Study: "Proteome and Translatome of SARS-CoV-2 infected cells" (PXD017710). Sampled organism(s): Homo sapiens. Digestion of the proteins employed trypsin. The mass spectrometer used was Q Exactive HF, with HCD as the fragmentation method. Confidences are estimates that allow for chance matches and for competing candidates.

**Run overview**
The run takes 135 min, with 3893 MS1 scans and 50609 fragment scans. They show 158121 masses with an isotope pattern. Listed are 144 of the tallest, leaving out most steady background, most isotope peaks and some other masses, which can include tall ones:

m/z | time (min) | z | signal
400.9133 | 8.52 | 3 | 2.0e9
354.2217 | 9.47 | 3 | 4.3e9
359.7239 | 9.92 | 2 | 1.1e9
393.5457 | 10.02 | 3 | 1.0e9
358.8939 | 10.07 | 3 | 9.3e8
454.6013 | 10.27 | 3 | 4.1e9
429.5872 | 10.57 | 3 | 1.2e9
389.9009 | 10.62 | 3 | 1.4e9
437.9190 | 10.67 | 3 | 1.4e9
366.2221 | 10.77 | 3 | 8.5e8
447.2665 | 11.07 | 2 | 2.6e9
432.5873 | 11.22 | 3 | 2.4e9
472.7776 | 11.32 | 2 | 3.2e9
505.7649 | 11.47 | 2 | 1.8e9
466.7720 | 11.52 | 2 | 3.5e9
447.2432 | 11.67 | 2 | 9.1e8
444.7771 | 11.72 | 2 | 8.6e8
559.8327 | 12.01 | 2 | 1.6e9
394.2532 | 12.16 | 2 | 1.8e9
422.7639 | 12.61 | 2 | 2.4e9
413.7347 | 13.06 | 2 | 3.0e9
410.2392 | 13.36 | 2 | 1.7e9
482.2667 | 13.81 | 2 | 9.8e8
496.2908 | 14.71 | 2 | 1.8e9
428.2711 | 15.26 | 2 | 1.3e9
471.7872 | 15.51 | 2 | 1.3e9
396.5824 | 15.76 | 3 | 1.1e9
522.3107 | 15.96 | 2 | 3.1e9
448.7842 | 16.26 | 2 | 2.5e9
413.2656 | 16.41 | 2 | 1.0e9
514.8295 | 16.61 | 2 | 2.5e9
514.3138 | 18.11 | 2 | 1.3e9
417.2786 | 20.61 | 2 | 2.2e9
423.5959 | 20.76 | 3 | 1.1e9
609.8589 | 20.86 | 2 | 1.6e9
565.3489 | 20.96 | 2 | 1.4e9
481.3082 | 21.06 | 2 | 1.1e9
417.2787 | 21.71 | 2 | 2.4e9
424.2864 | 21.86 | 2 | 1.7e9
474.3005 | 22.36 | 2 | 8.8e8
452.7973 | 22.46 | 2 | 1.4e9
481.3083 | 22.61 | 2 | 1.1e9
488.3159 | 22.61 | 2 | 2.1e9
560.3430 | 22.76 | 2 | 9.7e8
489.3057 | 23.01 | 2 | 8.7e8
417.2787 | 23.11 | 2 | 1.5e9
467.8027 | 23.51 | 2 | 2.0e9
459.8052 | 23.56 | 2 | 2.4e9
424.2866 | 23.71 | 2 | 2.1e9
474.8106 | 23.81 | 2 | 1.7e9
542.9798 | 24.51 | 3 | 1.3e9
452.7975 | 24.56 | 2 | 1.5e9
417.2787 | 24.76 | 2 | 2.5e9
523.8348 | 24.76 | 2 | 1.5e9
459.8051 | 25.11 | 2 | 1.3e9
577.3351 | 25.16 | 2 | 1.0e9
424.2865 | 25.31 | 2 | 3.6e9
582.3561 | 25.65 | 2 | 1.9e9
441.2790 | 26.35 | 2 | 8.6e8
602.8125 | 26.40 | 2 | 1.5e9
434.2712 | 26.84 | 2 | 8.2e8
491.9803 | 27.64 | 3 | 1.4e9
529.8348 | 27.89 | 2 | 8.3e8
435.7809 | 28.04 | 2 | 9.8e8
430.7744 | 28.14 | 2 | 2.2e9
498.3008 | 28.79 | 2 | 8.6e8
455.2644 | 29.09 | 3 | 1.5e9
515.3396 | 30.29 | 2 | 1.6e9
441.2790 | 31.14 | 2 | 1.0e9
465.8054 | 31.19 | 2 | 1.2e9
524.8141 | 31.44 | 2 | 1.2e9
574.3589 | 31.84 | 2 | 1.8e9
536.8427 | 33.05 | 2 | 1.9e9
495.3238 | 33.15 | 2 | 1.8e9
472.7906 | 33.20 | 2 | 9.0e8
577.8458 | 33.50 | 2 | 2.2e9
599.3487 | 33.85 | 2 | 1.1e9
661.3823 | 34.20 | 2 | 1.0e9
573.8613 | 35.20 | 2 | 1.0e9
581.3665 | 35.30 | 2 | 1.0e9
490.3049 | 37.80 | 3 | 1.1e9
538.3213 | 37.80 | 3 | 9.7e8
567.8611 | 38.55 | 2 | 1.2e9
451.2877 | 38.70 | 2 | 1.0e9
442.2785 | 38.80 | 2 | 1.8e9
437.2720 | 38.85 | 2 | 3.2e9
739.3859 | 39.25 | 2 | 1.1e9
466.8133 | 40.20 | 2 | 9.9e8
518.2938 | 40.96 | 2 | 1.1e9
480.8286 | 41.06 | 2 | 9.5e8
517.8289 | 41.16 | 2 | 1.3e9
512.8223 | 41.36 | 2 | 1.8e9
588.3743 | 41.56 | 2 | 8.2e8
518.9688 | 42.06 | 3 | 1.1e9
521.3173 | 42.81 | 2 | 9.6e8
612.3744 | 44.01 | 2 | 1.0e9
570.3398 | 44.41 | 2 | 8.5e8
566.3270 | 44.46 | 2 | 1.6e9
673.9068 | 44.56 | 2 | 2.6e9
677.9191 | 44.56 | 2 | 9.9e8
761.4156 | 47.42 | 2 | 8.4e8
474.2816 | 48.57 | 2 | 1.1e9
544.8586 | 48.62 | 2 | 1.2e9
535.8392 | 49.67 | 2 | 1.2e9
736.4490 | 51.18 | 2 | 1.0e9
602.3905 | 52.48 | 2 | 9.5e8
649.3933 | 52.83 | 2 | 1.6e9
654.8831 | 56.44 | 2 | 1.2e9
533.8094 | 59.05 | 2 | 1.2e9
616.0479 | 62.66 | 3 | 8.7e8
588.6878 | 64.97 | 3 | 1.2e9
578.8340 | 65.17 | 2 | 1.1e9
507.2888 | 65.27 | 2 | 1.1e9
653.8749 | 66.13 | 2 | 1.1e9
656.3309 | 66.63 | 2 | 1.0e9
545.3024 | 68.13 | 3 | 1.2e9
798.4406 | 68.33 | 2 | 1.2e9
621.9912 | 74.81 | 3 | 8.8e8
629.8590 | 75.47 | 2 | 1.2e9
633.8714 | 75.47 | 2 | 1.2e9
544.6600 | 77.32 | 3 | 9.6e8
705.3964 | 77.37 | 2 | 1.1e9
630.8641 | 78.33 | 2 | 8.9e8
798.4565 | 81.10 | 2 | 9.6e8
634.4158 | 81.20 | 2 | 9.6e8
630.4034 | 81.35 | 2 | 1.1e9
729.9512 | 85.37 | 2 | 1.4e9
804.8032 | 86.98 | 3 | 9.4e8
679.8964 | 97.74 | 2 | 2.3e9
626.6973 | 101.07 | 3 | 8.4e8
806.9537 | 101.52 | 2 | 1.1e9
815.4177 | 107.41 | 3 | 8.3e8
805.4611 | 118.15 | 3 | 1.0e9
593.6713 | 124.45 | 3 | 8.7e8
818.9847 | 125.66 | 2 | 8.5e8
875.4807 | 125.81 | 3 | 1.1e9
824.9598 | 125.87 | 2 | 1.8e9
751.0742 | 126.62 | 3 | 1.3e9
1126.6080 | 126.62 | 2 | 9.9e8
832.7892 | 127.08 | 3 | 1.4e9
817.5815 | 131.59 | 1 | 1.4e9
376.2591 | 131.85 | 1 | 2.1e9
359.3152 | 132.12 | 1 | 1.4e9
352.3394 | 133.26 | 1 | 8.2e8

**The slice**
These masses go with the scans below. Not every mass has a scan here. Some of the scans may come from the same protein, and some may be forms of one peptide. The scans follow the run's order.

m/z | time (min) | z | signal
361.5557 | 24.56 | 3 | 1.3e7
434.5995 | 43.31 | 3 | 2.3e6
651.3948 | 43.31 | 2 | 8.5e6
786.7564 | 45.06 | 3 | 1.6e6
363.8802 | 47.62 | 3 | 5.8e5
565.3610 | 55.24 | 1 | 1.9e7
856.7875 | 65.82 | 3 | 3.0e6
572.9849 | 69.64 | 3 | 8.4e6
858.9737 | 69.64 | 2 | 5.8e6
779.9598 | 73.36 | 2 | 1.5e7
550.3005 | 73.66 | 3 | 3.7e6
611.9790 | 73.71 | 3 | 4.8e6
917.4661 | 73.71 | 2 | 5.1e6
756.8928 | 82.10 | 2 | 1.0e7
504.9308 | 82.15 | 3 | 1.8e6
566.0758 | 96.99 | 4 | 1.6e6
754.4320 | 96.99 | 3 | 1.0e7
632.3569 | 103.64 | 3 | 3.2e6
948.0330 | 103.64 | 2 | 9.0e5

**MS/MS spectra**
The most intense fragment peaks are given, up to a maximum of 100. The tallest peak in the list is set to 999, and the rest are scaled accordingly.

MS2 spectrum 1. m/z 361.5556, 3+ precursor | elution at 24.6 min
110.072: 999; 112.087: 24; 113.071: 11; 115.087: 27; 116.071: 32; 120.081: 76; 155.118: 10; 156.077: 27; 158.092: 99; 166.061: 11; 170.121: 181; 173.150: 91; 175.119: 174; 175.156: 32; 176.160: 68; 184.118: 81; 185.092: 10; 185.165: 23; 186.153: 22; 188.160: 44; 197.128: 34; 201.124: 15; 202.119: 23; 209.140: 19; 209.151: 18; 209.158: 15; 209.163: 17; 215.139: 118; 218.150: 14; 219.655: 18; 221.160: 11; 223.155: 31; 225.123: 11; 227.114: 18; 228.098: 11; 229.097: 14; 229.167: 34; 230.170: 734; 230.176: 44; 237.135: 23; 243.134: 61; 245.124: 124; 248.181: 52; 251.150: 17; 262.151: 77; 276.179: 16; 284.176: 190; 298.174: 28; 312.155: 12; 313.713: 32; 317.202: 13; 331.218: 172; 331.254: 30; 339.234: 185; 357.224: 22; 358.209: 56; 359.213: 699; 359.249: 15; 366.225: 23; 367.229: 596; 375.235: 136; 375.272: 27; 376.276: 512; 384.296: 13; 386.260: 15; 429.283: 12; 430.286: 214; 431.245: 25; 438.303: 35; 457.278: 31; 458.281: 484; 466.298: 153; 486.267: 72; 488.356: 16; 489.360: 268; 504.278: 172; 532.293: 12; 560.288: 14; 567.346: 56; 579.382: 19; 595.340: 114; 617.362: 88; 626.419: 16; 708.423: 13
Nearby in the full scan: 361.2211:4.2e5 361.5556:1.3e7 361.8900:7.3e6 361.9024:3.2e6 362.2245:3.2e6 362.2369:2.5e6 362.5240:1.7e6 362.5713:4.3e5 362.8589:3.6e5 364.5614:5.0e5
Best match: [TMT6plex]-HVLEISR (confident, 99%)
From: Lipopolysaccharide-responsive and beige-like anchor protein (LRBA, P50851)
Identified fragments: y1 = 175.119, y2 = 262.151, y3 = 375.235, y4 = 504.278, y5 = 617.362, b1 = 367.229, b1^2+ = 184.118, b2 = 466.298, b3 = 579.382, b4 = 708.423, y1-17 = 158.092, y2-17 = 245.124, y3-18 = 357.224, y3-17 = 358.209, y4-18 = 486.267, a1 = 339.234, a2 = 438.303, Imm-H = 110.072, Imm-R-17 = 112.087, tag ion = 230.170

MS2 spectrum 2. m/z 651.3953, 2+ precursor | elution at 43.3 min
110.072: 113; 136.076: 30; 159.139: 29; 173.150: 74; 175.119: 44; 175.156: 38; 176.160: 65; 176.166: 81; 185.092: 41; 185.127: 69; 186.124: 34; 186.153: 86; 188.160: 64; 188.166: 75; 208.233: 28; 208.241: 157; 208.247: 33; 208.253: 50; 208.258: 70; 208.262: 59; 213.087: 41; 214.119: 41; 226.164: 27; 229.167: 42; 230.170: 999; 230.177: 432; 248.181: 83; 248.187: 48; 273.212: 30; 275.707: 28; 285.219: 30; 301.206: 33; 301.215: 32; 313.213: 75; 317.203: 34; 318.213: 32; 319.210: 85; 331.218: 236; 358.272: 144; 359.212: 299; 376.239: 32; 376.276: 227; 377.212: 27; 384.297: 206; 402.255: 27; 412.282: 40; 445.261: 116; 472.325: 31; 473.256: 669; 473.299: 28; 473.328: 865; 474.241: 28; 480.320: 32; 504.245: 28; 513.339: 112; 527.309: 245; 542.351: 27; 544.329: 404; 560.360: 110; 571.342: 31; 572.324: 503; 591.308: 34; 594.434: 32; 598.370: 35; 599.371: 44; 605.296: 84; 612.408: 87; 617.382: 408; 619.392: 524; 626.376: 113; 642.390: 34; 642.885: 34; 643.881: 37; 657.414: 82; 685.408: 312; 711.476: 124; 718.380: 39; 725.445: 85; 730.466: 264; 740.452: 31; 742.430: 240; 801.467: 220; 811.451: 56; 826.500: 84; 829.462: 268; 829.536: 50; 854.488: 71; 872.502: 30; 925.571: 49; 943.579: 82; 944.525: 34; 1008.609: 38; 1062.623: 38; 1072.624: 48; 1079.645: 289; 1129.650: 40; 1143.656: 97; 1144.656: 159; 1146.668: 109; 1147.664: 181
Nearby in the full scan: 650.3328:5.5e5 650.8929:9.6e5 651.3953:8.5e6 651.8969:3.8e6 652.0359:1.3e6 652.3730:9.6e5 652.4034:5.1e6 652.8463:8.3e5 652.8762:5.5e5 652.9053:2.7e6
Best match: [TMT6plex]-ENVLGSPK[TMT6plex] (confident, 99%)
From: CMP-sialic acid transporter (SLC35A1, P78382)
Identified fragments: y1 = 376.276, y2 = 473.328, y3 = 560.360, y4 = 617.382, y5 = 730.466, y6 = 829.536, y7 = 943.579, b1 = 359.212, b2 = 473.256, b3 = 572.324, b4 = 685.408, b5 = 742.430, b6 = 829.462, y3-18 = 542.351, y4-18 = 599.371, y7-18 = 925.571, b6-18 = 811.451, a1 = 331.218, a2 = 445.261, a3 = 544.329, a4 = 657.414, a6 = 801.467, precursor-18^2+ = 642.390, precursor-17^2+ = 642.885, int(SP) = 185.092, int(NV-28) = 186.124, int(NV) = 214.119, tag ion = 230.170

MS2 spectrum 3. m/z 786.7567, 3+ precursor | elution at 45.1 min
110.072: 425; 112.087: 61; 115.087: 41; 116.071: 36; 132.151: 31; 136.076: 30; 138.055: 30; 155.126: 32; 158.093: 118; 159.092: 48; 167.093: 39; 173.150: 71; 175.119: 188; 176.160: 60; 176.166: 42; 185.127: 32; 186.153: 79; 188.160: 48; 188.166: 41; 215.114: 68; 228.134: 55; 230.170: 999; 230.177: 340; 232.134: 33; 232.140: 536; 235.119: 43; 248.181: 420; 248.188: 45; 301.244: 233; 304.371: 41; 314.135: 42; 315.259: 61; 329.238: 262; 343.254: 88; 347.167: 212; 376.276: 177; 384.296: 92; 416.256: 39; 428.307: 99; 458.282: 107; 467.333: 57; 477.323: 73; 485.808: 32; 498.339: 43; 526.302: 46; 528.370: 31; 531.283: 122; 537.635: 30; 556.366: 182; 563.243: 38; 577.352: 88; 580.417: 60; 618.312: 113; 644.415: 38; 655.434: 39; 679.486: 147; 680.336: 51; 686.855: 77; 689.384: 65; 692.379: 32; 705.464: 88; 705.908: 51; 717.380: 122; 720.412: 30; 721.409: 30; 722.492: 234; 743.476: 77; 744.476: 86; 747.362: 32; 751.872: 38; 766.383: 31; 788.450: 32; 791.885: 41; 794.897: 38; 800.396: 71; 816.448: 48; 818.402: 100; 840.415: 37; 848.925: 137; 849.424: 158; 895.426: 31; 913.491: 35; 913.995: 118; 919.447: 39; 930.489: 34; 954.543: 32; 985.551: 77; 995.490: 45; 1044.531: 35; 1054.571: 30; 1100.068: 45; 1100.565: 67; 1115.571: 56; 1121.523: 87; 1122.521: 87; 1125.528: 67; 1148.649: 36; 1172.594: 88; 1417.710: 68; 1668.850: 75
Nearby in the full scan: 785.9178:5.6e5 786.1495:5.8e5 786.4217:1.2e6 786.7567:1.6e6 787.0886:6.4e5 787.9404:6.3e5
Best match: unknown

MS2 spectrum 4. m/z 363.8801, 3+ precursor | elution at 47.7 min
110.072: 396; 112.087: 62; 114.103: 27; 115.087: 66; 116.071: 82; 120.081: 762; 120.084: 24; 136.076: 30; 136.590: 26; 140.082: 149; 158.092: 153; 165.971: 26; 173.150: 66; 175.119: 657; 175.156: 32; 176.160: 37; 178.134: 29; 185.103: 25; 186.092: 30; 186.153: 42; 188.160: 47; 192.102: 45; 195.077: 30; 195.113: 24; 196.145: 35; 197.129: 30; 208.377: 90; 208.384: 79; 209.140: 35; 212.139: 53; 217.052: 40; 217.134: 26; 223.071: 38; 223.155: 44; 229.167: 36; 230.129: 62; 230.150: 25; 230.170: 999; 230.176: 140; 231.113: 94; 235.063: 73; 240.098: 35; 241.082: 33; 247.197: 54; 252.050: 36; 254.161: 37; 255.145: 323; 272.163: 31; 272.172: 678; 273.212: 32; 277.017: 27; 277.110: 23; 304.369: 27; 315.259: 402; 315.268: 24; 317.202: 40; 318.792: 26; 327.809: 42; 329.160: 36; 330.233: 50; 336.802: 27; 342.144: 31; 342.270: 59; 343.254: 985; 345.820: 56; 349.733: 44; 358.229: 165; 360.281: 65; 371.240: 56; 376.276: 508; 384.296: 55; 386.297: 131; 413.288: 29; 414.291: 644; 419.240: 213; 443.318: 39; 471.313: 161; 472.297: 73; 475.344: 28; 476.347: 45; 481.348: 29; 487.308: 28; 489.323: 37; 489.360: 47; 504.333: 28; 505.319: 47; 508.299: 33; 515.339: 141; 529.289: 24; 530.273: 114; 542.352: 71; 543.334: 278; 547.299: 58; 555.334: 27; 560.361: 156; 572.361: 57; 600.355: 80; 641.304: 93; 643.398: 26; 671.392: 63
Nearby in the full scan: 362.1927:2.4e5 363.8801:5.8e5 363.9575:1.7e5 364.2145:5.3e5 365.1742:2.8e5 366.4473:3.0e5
Best match: [TMT6plex]-LAEQFPR (confident, 99%)
From: Transcription factor BTF3 homolog 4 (BTF3L4, Q96K17)
Identified fragments: y1 = 175.119, y2 = 272.172, y2^2+ = 136.590, y3 = 419.240, y4 = 547.299, b1 = 343.254, b2 = 414.291, b3 = 543.334, b4 = 671.392, y1-17 = 158.092, y2-18 = 254.161, y2-17 = 255.145, y4-18 = 529.289, y4-17 = 530.273, a1 = 315.259, a2 = 386.297, a3 = 515.339, a4 = 643.398, Imm-R-17 = 112.087, Imm-F = 120.081, tag ion = 230.170

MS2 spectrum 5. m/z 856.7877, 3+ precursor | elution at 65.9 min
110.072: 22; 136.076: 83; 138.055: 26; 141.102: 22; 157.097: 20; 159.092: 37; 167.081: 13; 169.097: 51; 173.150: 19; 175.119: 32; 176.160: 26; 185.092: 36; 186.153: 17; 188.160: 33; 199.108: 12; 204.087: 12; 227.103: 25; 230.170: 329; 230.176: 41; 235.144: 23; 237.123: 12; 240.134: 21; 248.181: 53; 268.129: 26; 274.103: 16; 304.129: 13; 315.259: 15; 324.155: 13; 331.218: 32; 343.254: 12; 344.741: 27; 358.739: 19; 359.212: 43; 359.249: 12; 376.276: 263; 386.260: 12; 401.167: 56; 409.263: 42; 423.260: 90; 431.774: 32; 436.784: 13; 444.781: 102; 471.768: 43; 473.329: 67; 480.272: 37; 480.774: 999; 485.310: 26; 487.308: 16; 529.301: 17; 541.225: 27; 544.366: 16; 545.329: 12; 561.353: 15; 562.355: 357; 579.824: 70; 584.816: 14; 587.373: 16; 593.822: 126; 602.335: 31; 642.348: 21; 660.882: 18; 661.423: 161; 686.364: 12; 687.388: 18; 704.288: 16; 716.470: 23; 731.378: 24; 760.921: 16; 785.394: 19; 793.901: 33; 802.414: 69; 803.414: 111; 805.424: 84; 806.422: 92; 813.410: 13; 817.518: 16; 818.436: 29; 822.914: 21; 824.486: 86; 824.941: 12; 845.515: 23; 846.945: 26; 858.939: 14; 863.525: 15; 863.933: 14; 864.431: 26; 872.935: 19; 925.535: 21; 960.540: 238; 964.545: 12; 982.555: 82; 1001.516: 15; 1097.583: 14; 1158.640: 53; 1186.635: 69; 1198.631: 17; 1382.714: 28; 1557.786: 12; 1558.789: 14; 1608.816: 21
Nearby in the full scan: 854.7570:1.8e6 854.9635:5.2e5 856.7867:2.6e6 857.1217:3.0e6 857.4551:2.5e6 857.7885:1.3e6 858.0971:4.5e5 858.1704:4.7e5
Best match: [TMT6plex]-EK[TMT6plex]EDPEPSTDGTYVWK[TMT6plex] (confident, 99%)
From: Prenylcysteine oxidase 1 (PCYOX1, Q9UHG3)
Identified fragments: y1 = 376.276, y2 = 562.355, y3 = 661.423, y3^2+ = 331.218, y4 = 824.486, y5 = 925.535, y6 = 982.555, y7 = 1097.583, y8 = 1198.631, y10 = 1382.714, y12 = 1608.816, b1 = 359.212, b2 = 716.470, b2^2+ = 358.739, b3 = 845.515, b3^2+ = 423.260, b4 = 960.540, b4^2+ = 480.774, b5^2+ = 529.301, b6 = 1186.635, b6^2+ = 593.822, b7^2+ = 642.348, b10^2+ = 793.901, b12^2+ = 872.935, y1-17 = 359.249, y2-17 = 545.329, y6-18 = 964.545, b4-18^2+ = 471.768, b6-18^2+ = 584.816, b10-17^2+ = 785.394, b11-18^2+ = 813.410, b12-18^2+ = 863.933, a3 = 817.518, a6 = 1158.640, int(PS-28) = 157.097, int(PS-18) = 167.081, int(PS) = 185.092, int(PE-28) = 199.108, int(PE) = 227.103, int(TDG) = 274.103, int(PEP) = 324.155, int(PSTD) = 401.167, int(K[TMT6plex]E) = 487.308, int(K[TMT6plex]ED) = 602.335, Imm-Y = 136.076, Imm-W = 159.092, tag ion = 230.170, b12-18^2+ iso1 = 864.431

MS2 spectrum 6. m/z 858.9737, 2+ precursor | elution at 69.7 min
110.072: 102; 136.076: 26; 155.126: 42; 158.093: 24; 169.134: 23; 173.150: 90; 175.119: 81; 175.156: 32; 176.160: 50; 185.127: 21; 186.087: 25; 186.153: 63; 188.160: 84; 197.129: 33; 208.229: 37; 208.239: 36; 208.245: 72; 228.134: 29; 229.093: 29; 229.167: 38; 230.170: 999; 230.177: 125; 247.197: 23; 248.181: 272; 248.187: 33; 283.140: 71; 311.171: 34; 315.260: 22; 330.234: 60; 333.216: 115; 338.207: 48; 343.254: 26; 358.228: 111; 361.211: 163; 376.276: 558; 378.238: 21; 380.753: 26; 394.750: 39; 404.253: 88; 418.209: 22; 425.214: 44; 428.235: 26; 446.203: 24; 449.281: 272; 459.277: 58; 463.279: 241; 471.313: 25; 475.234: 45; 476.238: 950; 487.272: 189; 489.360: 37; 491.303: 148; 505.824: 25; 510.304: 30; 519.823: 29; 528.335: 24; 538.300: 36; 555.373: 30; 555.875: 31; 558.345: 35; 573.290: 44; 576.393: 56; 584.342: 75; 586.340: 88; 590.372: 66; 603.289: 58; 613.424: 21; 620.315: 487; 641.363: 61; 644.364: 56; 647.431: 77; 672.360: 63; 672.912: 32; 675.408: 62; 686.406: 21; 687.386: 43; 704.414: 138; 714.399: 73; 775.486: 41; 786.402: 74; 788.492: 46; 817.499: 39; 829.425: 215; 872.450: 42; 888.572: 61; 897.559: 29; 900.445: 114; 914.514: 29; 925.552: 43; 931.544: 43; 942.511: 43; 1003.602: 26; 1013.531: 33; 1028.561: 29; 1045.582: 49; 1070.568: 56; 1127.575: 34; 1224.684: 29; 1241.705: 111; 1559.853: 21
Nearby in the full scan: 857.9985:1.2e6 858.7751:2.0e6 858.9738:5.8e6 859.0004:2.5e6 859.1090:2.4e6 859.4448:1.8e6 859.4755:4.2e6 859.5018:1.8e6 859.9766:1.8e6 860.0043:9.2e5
Best match: [TMT6plex]-MDPVNNINVDK[TMT6plex] (confident, 99%)
From: Lipopolysaccharide-responsive and beige-like anchor protein (LRBA, P50851)
Identified fragments: y1 = 376.276, y2 = 491.303, y3 = 590.372, y4 = 704.414, y5 = 817.499, y6 = 931.544, y7 = 1045.582, y9 = 1241.705, b1 = 361.211, b2 = 476.238, b3 = 573.290, b4 = 672.360, b5 = 786.402, b6 = 900.445, b7 = 1013.531, b8 = 1127.575, y4-18 = 686.406, y4-17 = 687.386, y6-17 = 914.514, y7-17 = 1028.561, y9-17 = 1224.684, a1 = 333.216, a4 = 644.364, a6 = 872.450, int(PVN) = 311.171, int(PVNN) = 425.214, int(PVNNI) = 538.300, tag ion = 230.170

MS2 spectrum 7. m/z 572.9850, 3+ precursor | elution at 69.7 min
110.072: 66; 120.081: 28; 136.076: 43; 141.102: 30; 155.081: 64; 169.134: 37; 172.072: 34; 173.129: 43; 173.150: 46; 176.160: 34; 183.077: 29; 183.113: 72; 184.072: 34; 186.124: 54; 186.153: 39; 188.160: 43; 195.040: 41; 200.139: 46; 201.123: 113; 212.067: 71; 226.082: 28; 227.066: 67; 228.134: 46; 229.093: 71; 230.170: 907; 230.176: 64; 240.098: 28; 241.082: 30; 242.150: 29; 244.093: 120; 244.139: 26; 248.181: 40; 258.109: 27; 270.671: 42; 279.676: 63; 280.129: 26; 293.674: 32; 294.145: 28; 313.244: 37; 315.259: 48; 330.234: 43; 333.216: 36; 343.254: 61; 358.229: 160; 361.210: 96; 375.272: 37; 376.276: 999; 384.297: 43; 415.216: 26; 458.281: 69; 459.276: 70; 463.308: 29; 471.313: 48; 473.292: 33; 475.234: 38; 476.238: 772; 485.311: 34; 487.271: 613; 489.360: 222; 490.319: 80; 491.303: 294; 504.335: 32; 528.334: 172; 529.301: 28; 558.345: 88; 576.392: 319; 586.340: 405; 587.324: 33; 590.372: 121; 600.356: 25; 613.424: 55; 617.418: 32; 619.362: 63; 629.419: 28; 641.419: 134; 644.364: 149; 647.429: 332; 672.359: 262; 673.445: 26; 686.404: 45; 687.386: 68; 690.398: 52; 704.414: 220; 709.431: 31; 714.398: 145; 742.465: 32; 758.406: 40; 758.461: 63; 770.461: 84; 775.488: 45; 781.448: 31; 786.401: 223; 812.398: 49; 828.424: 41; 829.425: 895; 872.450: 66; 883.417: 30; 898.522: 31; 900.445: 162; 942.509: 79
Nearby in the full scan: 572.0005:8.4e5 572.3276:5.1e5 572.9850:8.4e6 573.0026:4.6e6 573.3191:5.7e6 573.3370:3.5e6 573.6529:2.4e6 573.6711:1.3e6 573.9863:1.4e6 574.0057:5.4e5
The same neutral mass as scan 6, in a different charge state and at about the same time. Recurring here: that scan's b2, b4, b5, b6, y1, y2, y3 and y4.
Best match: [TMT6plex]-MDPVNNINVDK[TMT6plex] (confident, 99%)
From: Lipopolysaccharide-responsive and beige-like anchor protein (LRBA, P50851)
Identified fragments: y1 = 376.276, y2 = 491.303, y3 = 590.372, y4 = 704.414, b1 = 361.210, b2 = 476.238, b4 = 672.359, b5 = 786.401, b6 = 900.445, y2-18 = 473.292, y4-18 = 686.404, y4-17 = 687.386, b6-17 = 883.417, a1 = 333.216, a4 = 644.364, a5 = 758.406, a6 = 872.450, tag ion = 230.170

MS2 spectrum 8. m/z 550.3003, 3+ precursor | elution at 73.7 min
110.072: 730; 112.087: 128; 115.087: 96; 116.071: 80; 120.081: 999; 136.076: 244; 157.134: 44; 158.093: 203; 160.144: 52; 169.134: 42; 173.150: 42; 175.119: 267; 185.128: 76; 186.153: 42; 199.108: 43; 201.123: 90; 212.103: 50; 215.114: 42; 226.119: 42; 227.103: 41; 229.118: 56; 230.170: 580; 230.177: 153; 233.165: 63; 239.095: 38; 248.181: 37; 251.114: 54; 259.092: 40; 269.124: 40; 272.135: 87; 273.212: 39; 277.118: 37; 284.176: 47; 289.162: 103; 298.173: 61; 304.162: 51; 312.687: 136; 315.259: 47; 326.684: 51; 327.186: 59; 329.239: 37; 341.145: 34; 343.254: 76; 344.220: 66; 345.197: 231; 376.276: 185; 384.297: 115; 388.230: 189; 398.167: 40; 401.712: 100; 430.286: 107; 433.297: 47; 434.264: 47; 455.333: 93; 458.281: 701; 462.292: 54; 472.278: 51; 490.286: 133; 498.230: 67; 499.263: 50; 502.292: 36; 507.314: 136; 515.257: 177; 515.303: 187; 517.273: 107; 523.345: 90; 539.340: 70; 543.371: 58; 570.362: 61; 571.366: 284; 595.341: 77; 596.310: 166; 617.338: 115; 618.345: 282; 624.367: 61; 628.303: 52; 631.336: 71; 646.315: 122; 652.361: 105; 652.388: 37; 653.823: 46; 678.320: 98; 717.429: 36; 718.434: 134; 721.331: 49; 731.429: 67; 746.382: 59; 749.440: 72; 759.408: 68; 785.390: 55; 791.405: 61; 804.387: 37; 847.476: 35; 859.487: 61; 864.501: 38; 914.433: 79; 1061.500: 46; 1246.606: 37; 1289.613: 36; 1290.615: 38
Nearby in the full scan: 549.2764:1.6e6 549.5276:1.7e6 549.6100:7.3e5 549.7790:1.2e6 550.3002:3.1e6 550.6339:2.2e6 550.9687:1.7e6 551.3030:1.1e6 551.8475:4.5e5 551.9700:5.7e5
Best match: [TMT6plex]-IDLFEREEVGGR (confident, 99%)
From: Prenylcysteine oxidase 1 (PCYOX1, Q9UHG3)
Identified fragments: y1 = 175.119, y3 = 289.162, y4 = 388.230, y5 = 517.273, y6 = 646.315, y7^2+ = 401.712, y10^2+ = 596.310, y11^2+ = 653.823, b1 = 343.254, b2 = 458.281, b3 = 571.366, b4 = 718.434, b5 = 847.476, b6^2+ = 502.292, b8^2+ = 631.336, y1-17 = 158.093, y2-17 = 215.114, y3-17 = 272.135, y5-18 = 499.263, y6-18 = 628.303, y7-17 = 785.390, y8-17 = 914.433, y9-17 = 1061.500, y11-17 = 1289.613, a1 = 315.259, a2 = 430.286, a3 = 543.371, Imm-R-17 = 112.087, Imm-F = 120.081, tag ion = 230.170, y11-17 iso1 = 1290.615

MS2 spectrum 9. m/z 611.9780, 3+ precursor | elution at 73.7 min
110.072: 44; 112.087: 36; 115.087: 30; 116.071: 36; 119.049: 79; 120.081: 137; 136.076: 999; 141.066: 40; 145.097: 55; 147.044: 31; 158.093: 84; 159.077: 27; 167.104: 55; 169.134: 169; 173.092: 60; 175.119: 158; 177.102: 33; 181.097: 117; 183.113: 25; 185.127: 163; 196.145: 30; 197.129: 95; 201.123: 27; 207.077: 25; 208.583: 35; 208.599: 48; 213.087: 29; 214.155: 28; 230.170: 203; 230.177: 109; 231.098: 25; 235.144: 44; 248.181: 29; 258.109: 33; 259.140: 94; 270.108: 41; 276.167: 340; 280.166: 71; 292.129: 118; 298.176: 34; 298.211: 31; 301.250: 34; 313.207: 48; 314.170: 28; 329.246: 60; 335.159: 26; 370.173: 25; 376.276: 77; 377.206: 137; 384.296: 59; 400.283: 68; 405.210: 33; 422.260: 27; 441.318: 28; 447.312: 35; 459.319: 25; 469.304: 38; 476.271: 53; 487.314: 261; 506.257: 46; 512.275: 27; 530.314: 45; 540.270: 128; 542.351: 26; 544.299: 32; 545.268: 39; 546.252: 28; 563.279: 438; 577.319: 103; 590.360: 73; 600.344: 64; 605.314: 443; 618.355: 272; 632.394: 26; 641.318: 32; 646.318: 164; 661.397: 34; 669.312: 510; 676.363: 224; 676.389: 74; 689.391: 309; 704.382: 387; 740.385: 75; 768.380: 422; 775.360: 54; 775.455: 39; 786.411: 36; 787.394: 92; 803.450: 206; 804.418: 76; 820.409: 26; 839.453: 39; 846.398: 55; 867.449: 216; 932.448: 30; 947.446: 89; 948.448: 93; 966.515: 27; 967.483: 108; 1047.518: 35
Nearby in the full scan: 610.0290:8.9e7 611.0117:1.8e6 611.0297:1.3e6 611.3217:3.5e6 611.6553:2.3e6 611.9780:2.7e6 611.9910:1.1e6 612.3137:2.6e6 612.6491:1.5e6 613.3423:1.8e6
Best match: [TMT6plex]-M[Oxidation]YEVVYQIGTETR (confident, 99%)
From: Prenylcysteine oxidase 1 (PCYOX1, Q9UHG3)
Identified fragments: y1 = 175.119, y2 = 276.167, y3 = 405.210, y4 = 506.257, y5 = 563.279, y6 = 676.363, y7 = 804.418, y8 = 967.483, b1 = 377.206, b2 = 540.270, b3 = 669.312, b4 = 768.380, b5 = 867.449, y1-17 = 158.093, y2-17 = 259.140, y5-18 = 545.268, y5-17 = 546.252, y7-18 = 786.411, y7-17 = 787.394, b2-64 = 476.271, b3-64 = 605.314, b4-64 = 704.382, b5-64 = 803.450, b6-64 = 966.515, a2 = 512.275, a3 = 641.318, a4 = 740.385, a5 = 839.453, int(GT-18) = 141.066, int(GT) = 159.077, int(TE-18) = 213.087, int(TE) = 231.098, int(YQ) = 292.129, Imm-R-17 = 112.087, Imm-Y = 136.076, tag ion = 230.170

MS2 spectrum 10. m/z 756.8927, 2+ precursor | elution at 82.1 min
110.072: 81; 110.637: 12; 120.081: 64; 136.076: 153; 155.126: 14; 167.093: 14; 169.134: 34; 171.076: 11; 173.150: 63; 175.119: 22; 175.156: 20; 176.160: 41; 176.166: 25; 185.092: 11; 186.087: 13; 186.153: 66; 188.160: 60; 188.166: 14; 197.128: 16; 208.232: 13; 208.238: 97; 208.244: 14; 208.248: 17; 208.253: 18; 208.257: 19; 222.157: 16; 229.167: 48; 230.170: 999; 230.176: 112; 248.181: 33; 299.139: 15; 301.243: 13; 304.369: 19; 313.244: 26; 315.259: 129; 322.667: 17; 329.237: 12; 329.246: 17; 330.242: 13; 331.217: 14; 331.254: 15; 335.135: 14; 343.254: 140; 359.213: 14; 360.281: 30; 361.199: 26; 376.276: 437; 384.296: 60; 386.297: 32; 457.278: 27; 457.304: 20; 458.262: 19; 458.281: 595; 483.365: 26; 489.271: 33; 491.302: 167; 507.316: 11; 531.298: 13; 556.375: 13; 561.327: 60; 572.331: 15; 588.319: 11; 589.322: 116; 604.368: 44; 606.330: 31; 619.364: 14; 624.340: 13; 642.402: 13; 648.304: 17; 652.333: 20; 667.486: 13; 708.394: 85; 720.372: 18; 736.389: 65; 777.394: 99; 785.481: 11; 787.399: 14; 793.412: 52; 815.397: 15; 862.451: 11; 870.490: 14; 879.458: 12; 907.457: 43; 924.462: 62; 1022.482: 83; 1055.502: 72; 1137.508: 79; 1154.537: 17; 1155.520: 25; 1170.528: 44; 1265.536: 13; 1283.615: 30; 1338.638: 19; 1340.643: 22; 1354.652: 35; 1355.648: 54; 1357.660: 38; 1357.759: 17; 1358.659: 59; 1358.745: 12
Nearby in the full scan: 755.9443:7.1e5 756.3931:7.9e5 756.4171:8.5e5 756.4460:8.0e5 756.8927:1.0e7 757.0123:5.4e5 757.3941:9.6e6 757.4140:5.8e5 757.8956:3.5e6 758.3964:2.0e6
Best match: [TMT6plex]-LDMFGNDDK[TMT6plex] (confident, 99%)
From: Lipopolysaccharide-responsive and beige-like anchor protein (LRBA, P50851)
Identified fragments: y1 = 376.276, y2 = 491.302, y3 = 606.330, y4 = 720.372, y5 = 777.394, y6 = 924.462, y7 = 1055.502, y8 = 1170.528, b1 = 343.254, b2 = 458.281, b3 = 589.322, b4 = 736.389, b5 = 793.412, b6 = 907.457, b7 = 1022.482, b8 = 1137.508, y3-18 = 588.319, a1 = 315.259, a3 = 561.327, a4 = 708.394, a6 = 879.458, Imm-F = 120.081, tag ion = 230.170

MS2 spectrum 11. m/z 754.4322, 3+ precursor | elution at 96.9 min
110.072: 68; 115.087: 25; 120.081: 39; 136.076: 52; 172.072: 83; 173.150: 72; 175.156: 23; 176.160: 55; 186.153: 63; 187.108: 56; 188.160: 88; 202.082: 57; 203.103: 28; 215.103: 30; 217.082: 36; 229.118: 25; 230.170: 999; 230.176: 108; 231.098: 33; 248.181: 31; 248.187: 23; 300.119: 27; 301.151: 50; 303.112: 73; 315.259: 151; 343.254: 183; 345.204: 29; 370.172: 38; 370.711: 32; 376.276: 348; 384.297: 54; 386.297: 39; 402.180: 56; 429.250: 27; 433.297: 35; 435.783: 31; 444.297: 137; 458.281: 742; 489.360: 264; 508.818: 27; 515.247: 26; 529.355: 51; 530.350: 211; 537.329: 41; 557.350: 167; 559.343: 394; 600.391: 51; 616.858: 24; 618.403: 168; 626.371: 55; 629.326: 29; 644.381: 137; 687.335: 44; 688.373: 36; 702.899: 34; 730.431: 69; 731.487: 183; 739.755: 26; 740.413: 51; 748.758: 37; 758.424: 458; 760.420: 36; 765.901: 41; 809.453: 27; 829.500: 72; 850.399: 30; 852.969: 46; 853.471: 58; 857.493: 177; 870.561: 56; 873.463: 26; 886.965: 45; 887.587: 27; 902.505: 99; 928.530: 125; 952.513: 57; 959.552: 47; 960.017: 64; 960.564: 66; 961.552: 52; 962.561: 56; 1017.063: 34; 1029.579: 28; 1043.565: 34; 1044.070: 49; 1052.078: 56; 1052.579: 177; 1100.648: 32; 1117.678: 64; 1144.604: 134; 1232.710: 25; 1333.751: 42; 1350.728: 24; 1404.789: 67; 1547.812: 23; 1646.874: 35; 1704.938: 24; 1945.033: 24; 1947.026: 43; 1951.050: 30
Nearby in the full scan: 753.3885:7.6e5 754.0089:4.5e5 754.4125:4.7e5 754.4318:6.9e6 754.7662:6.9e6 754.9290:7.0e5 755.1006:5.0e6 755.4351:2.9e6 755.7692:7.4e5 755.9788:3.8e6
Best match: [TMT6plex]-LDVSNVATDTERLELK[TMT6plex] (confident, 99%)
From: Lipopolysaccharide-responsive and beige-like anchor protein (LRBA, P50851)
Identified fragments: y1 = 376.276, y2 = 489.360, y3 = 618.403, y4 = 731.487, y5 = 887.587, y5^2+ = 444.297, y6^2+ = 508.818, y7 = 1117.678, y7^2+ = 559.343, y8 = 1232.710, y8^2+ = 616.858, y9 = 1333.751, y10 = 1404.789, y10^2+ = 702.899, y12^2+ = 809.453, y13 = 1704.938, y13^2+ = 852.969, y14^2+ = 902.505, y15^2+ = 960.017, b1 = 343.254, b2 = 458.281, b3 = 557.350, b4 = 644.381, b5 = 758.424, b6 = 857.493, b7 = 928.530, b8 = 1029.579, b9 = 1144.604, b12^2+ = 765.901, b14^2+ = 886.965, y3-18 = 600.391, y5-17 = 870.561, y5-17^2+ = 435.783, y7-17 = 1100.648, b4-18 = 626.371, b5-18 = 740.413, a1 = 315.259, a3 = 529.355, a5 = 730.431, a6 = 829.500, precursor-17^3+ = 748.758, int(VS) = 187.108, int(SN) = 202.082, int(TE-28) = 203.103, int(DV) = 215.103, int(TD) = 217.082, int(TE) = 231.098, int(VSN) = 301.151, tag ion = 230.170, y13^2+ iso1 = 853.471

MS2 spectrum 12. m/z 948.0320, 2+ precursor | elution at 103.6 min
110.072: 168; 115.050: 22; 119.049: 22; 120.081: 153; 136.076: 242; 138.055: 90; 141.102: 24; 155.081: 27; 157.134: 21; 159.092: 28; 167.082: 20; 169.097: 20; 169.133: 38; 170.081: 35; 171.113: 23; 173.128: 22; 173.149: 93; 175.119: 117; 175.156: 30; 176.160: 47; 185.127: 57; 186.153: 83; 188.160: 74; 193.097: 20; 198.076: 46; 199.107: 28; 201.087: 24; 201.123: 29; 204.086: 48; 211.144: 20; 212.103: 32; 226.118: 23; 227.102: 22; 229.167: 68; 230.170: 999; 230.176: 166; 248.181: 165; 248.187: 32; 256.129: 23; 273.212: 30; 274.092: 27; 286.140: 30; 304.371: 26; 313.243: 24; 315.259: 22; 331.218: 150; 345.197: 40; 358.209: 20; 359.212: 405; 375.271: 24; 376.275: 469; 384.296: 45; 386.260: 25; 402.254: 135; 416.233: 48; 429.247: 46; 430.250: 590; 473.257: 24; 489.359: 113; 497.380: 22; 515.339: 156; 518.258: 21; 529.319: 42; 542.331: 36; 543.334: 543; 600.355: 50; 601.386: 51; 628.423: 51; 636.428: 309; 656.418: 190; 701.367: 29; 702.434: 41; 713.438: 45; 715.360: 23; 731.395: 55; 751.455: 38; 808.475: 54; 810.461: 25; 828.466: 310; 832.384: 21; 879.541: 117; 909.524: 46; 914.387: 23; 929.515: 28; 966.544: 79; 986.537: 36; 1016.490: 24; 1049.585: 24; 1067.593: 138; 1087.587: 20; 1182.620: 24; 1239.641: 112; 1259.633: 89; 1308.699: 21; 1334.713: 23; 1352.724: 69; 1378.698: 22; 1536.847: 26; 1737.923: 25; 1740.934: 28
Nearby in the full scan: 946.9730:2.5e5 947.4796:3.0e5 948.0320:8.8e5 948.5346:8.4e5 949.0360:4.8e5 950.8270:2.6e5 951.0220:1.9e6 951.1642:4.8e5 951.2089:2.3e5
Best match: [TMT6plex]-EALLGDTGTGDFLK[TMT6plex] (confident, 99%)
From: Acetyl-coenzyme A transporter 1 (SLC33A1, O00400)
Identified fragments: y1 = 376.275, y2 = 489.359, y3 = 636.428, y4 = 751.455, y5 = 808.475, y6 = 909.524, y7 = 966.544, y8 = 1067.593, y9 = 1182.620, y10 = 1239.641, y11 = 1352.724, y13 = 1536.847, b1 = 359.212, b2 = 430.250, b3 = 543.334, b4 = 656.418, b5 = 713.438, b6 = 828.466, b7 = 929.515, b8 = 986.537, b9 = 1087.587, b11 = 1259.633, y8-18 = 1049.585, y11-18 = 1334.713, b6-18 = 810.461, a1 = 331.218, a2 = 402.254, a3 = 515.339, a4 = 628.423, int(AL-28) = 157.134, int(LG) = 171.113, int(AL) = 185.127, int(LGD) = 286.140, Imm-F = 120.081, tag ion = 230.170

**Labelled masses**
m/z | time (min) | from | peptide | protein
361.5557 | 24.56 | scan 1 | [TMT6plex]-HVLEISR | LRBA
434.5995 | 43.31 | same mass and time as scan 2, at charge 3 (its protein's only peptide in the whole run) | [TMT6plex]-ENVLGSPK[TMT6plex] | SLC35A1 (rests on one peptide)
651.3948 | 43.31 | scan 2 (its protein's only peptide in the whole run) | [TMT6plex]-ENVLGSPK[TMT6plex] | SLC35A1 (rests on one peptide)
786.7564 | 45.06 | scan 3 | no label | -
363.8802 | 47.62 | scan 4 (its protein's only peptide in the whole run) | [TMT6plex]-LAEQFPR | BTF3L4 (rests on one peptide)
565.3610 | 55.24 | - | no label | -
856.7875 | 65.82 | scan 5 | [TMT6plex]-EK[TMT6plex]EDPEPSTDGTYVWK[TMT6plex] | PCYOX1
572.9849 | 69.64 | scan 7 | [TMT6plex]-MDPVNNINVDK[TMT6plex] | LRBA
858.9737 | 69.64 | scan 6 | [TMT6plex]-MDPVNNINVDK[TMT6plex] | LRBA
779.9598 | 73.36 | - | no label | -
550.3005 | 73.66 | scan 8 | [TMT6plex]-IDLFEREEVGGR | PCYOX1
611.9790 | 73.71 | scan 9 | [TMT6plex]-M[Oxidation]YEVVYQIGTETR | PCYOX1
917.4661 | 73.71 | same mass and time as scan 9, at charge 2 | [TMT6plex]-M[Oxidation]YEVVYQIGTETR | PCYOX1
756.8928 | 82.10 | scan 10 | [TMT6plex]-LDMFGNDDK[TMT6plex] | LRBA
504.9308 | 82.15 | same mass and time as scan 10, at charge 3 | [TMT6plex]-LDMFGNDDK[TMT6plex] | LRBA
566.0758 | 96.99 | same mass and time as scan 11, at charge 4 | [TMT6plex]-LDVSNVATDTERLELK[TMT6plex] | LRBA
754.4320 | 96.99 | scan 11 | [TMT6plex]-LDVSNVATDTERLELK[TMT6plex] | LRBA
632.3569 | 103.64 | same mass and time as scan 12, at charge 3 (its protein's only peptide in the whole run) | [TMT6plex]-EALLGDTGTGDFLK[TMT6plex] | SLC33A1 (rests on one peptide)
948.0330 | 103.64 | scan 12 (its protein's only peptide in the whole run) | [TMT6plex]-EALLGDTGTGDFLK[TMT6plex] | SLC33A1 (rests on one peptide)

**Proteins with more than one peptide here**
- Scans 1, 6, 7, 10 and 11: 4 peptides of Lipopolysaccharide-responsive and beige-like anchor protein (LRBA, P50851). These scans cover residues 239-249, 1145-1153, 1244-1259 and 1272-1278 of its 2863 residues.
- Scans 5, 8 and 9: 3 peptides of Prenylcysteine oxidase 1 (PCYOX1, Q9UHG3). These scans cover residues 63-74, 292-304 and 391-406 of its 505 residues.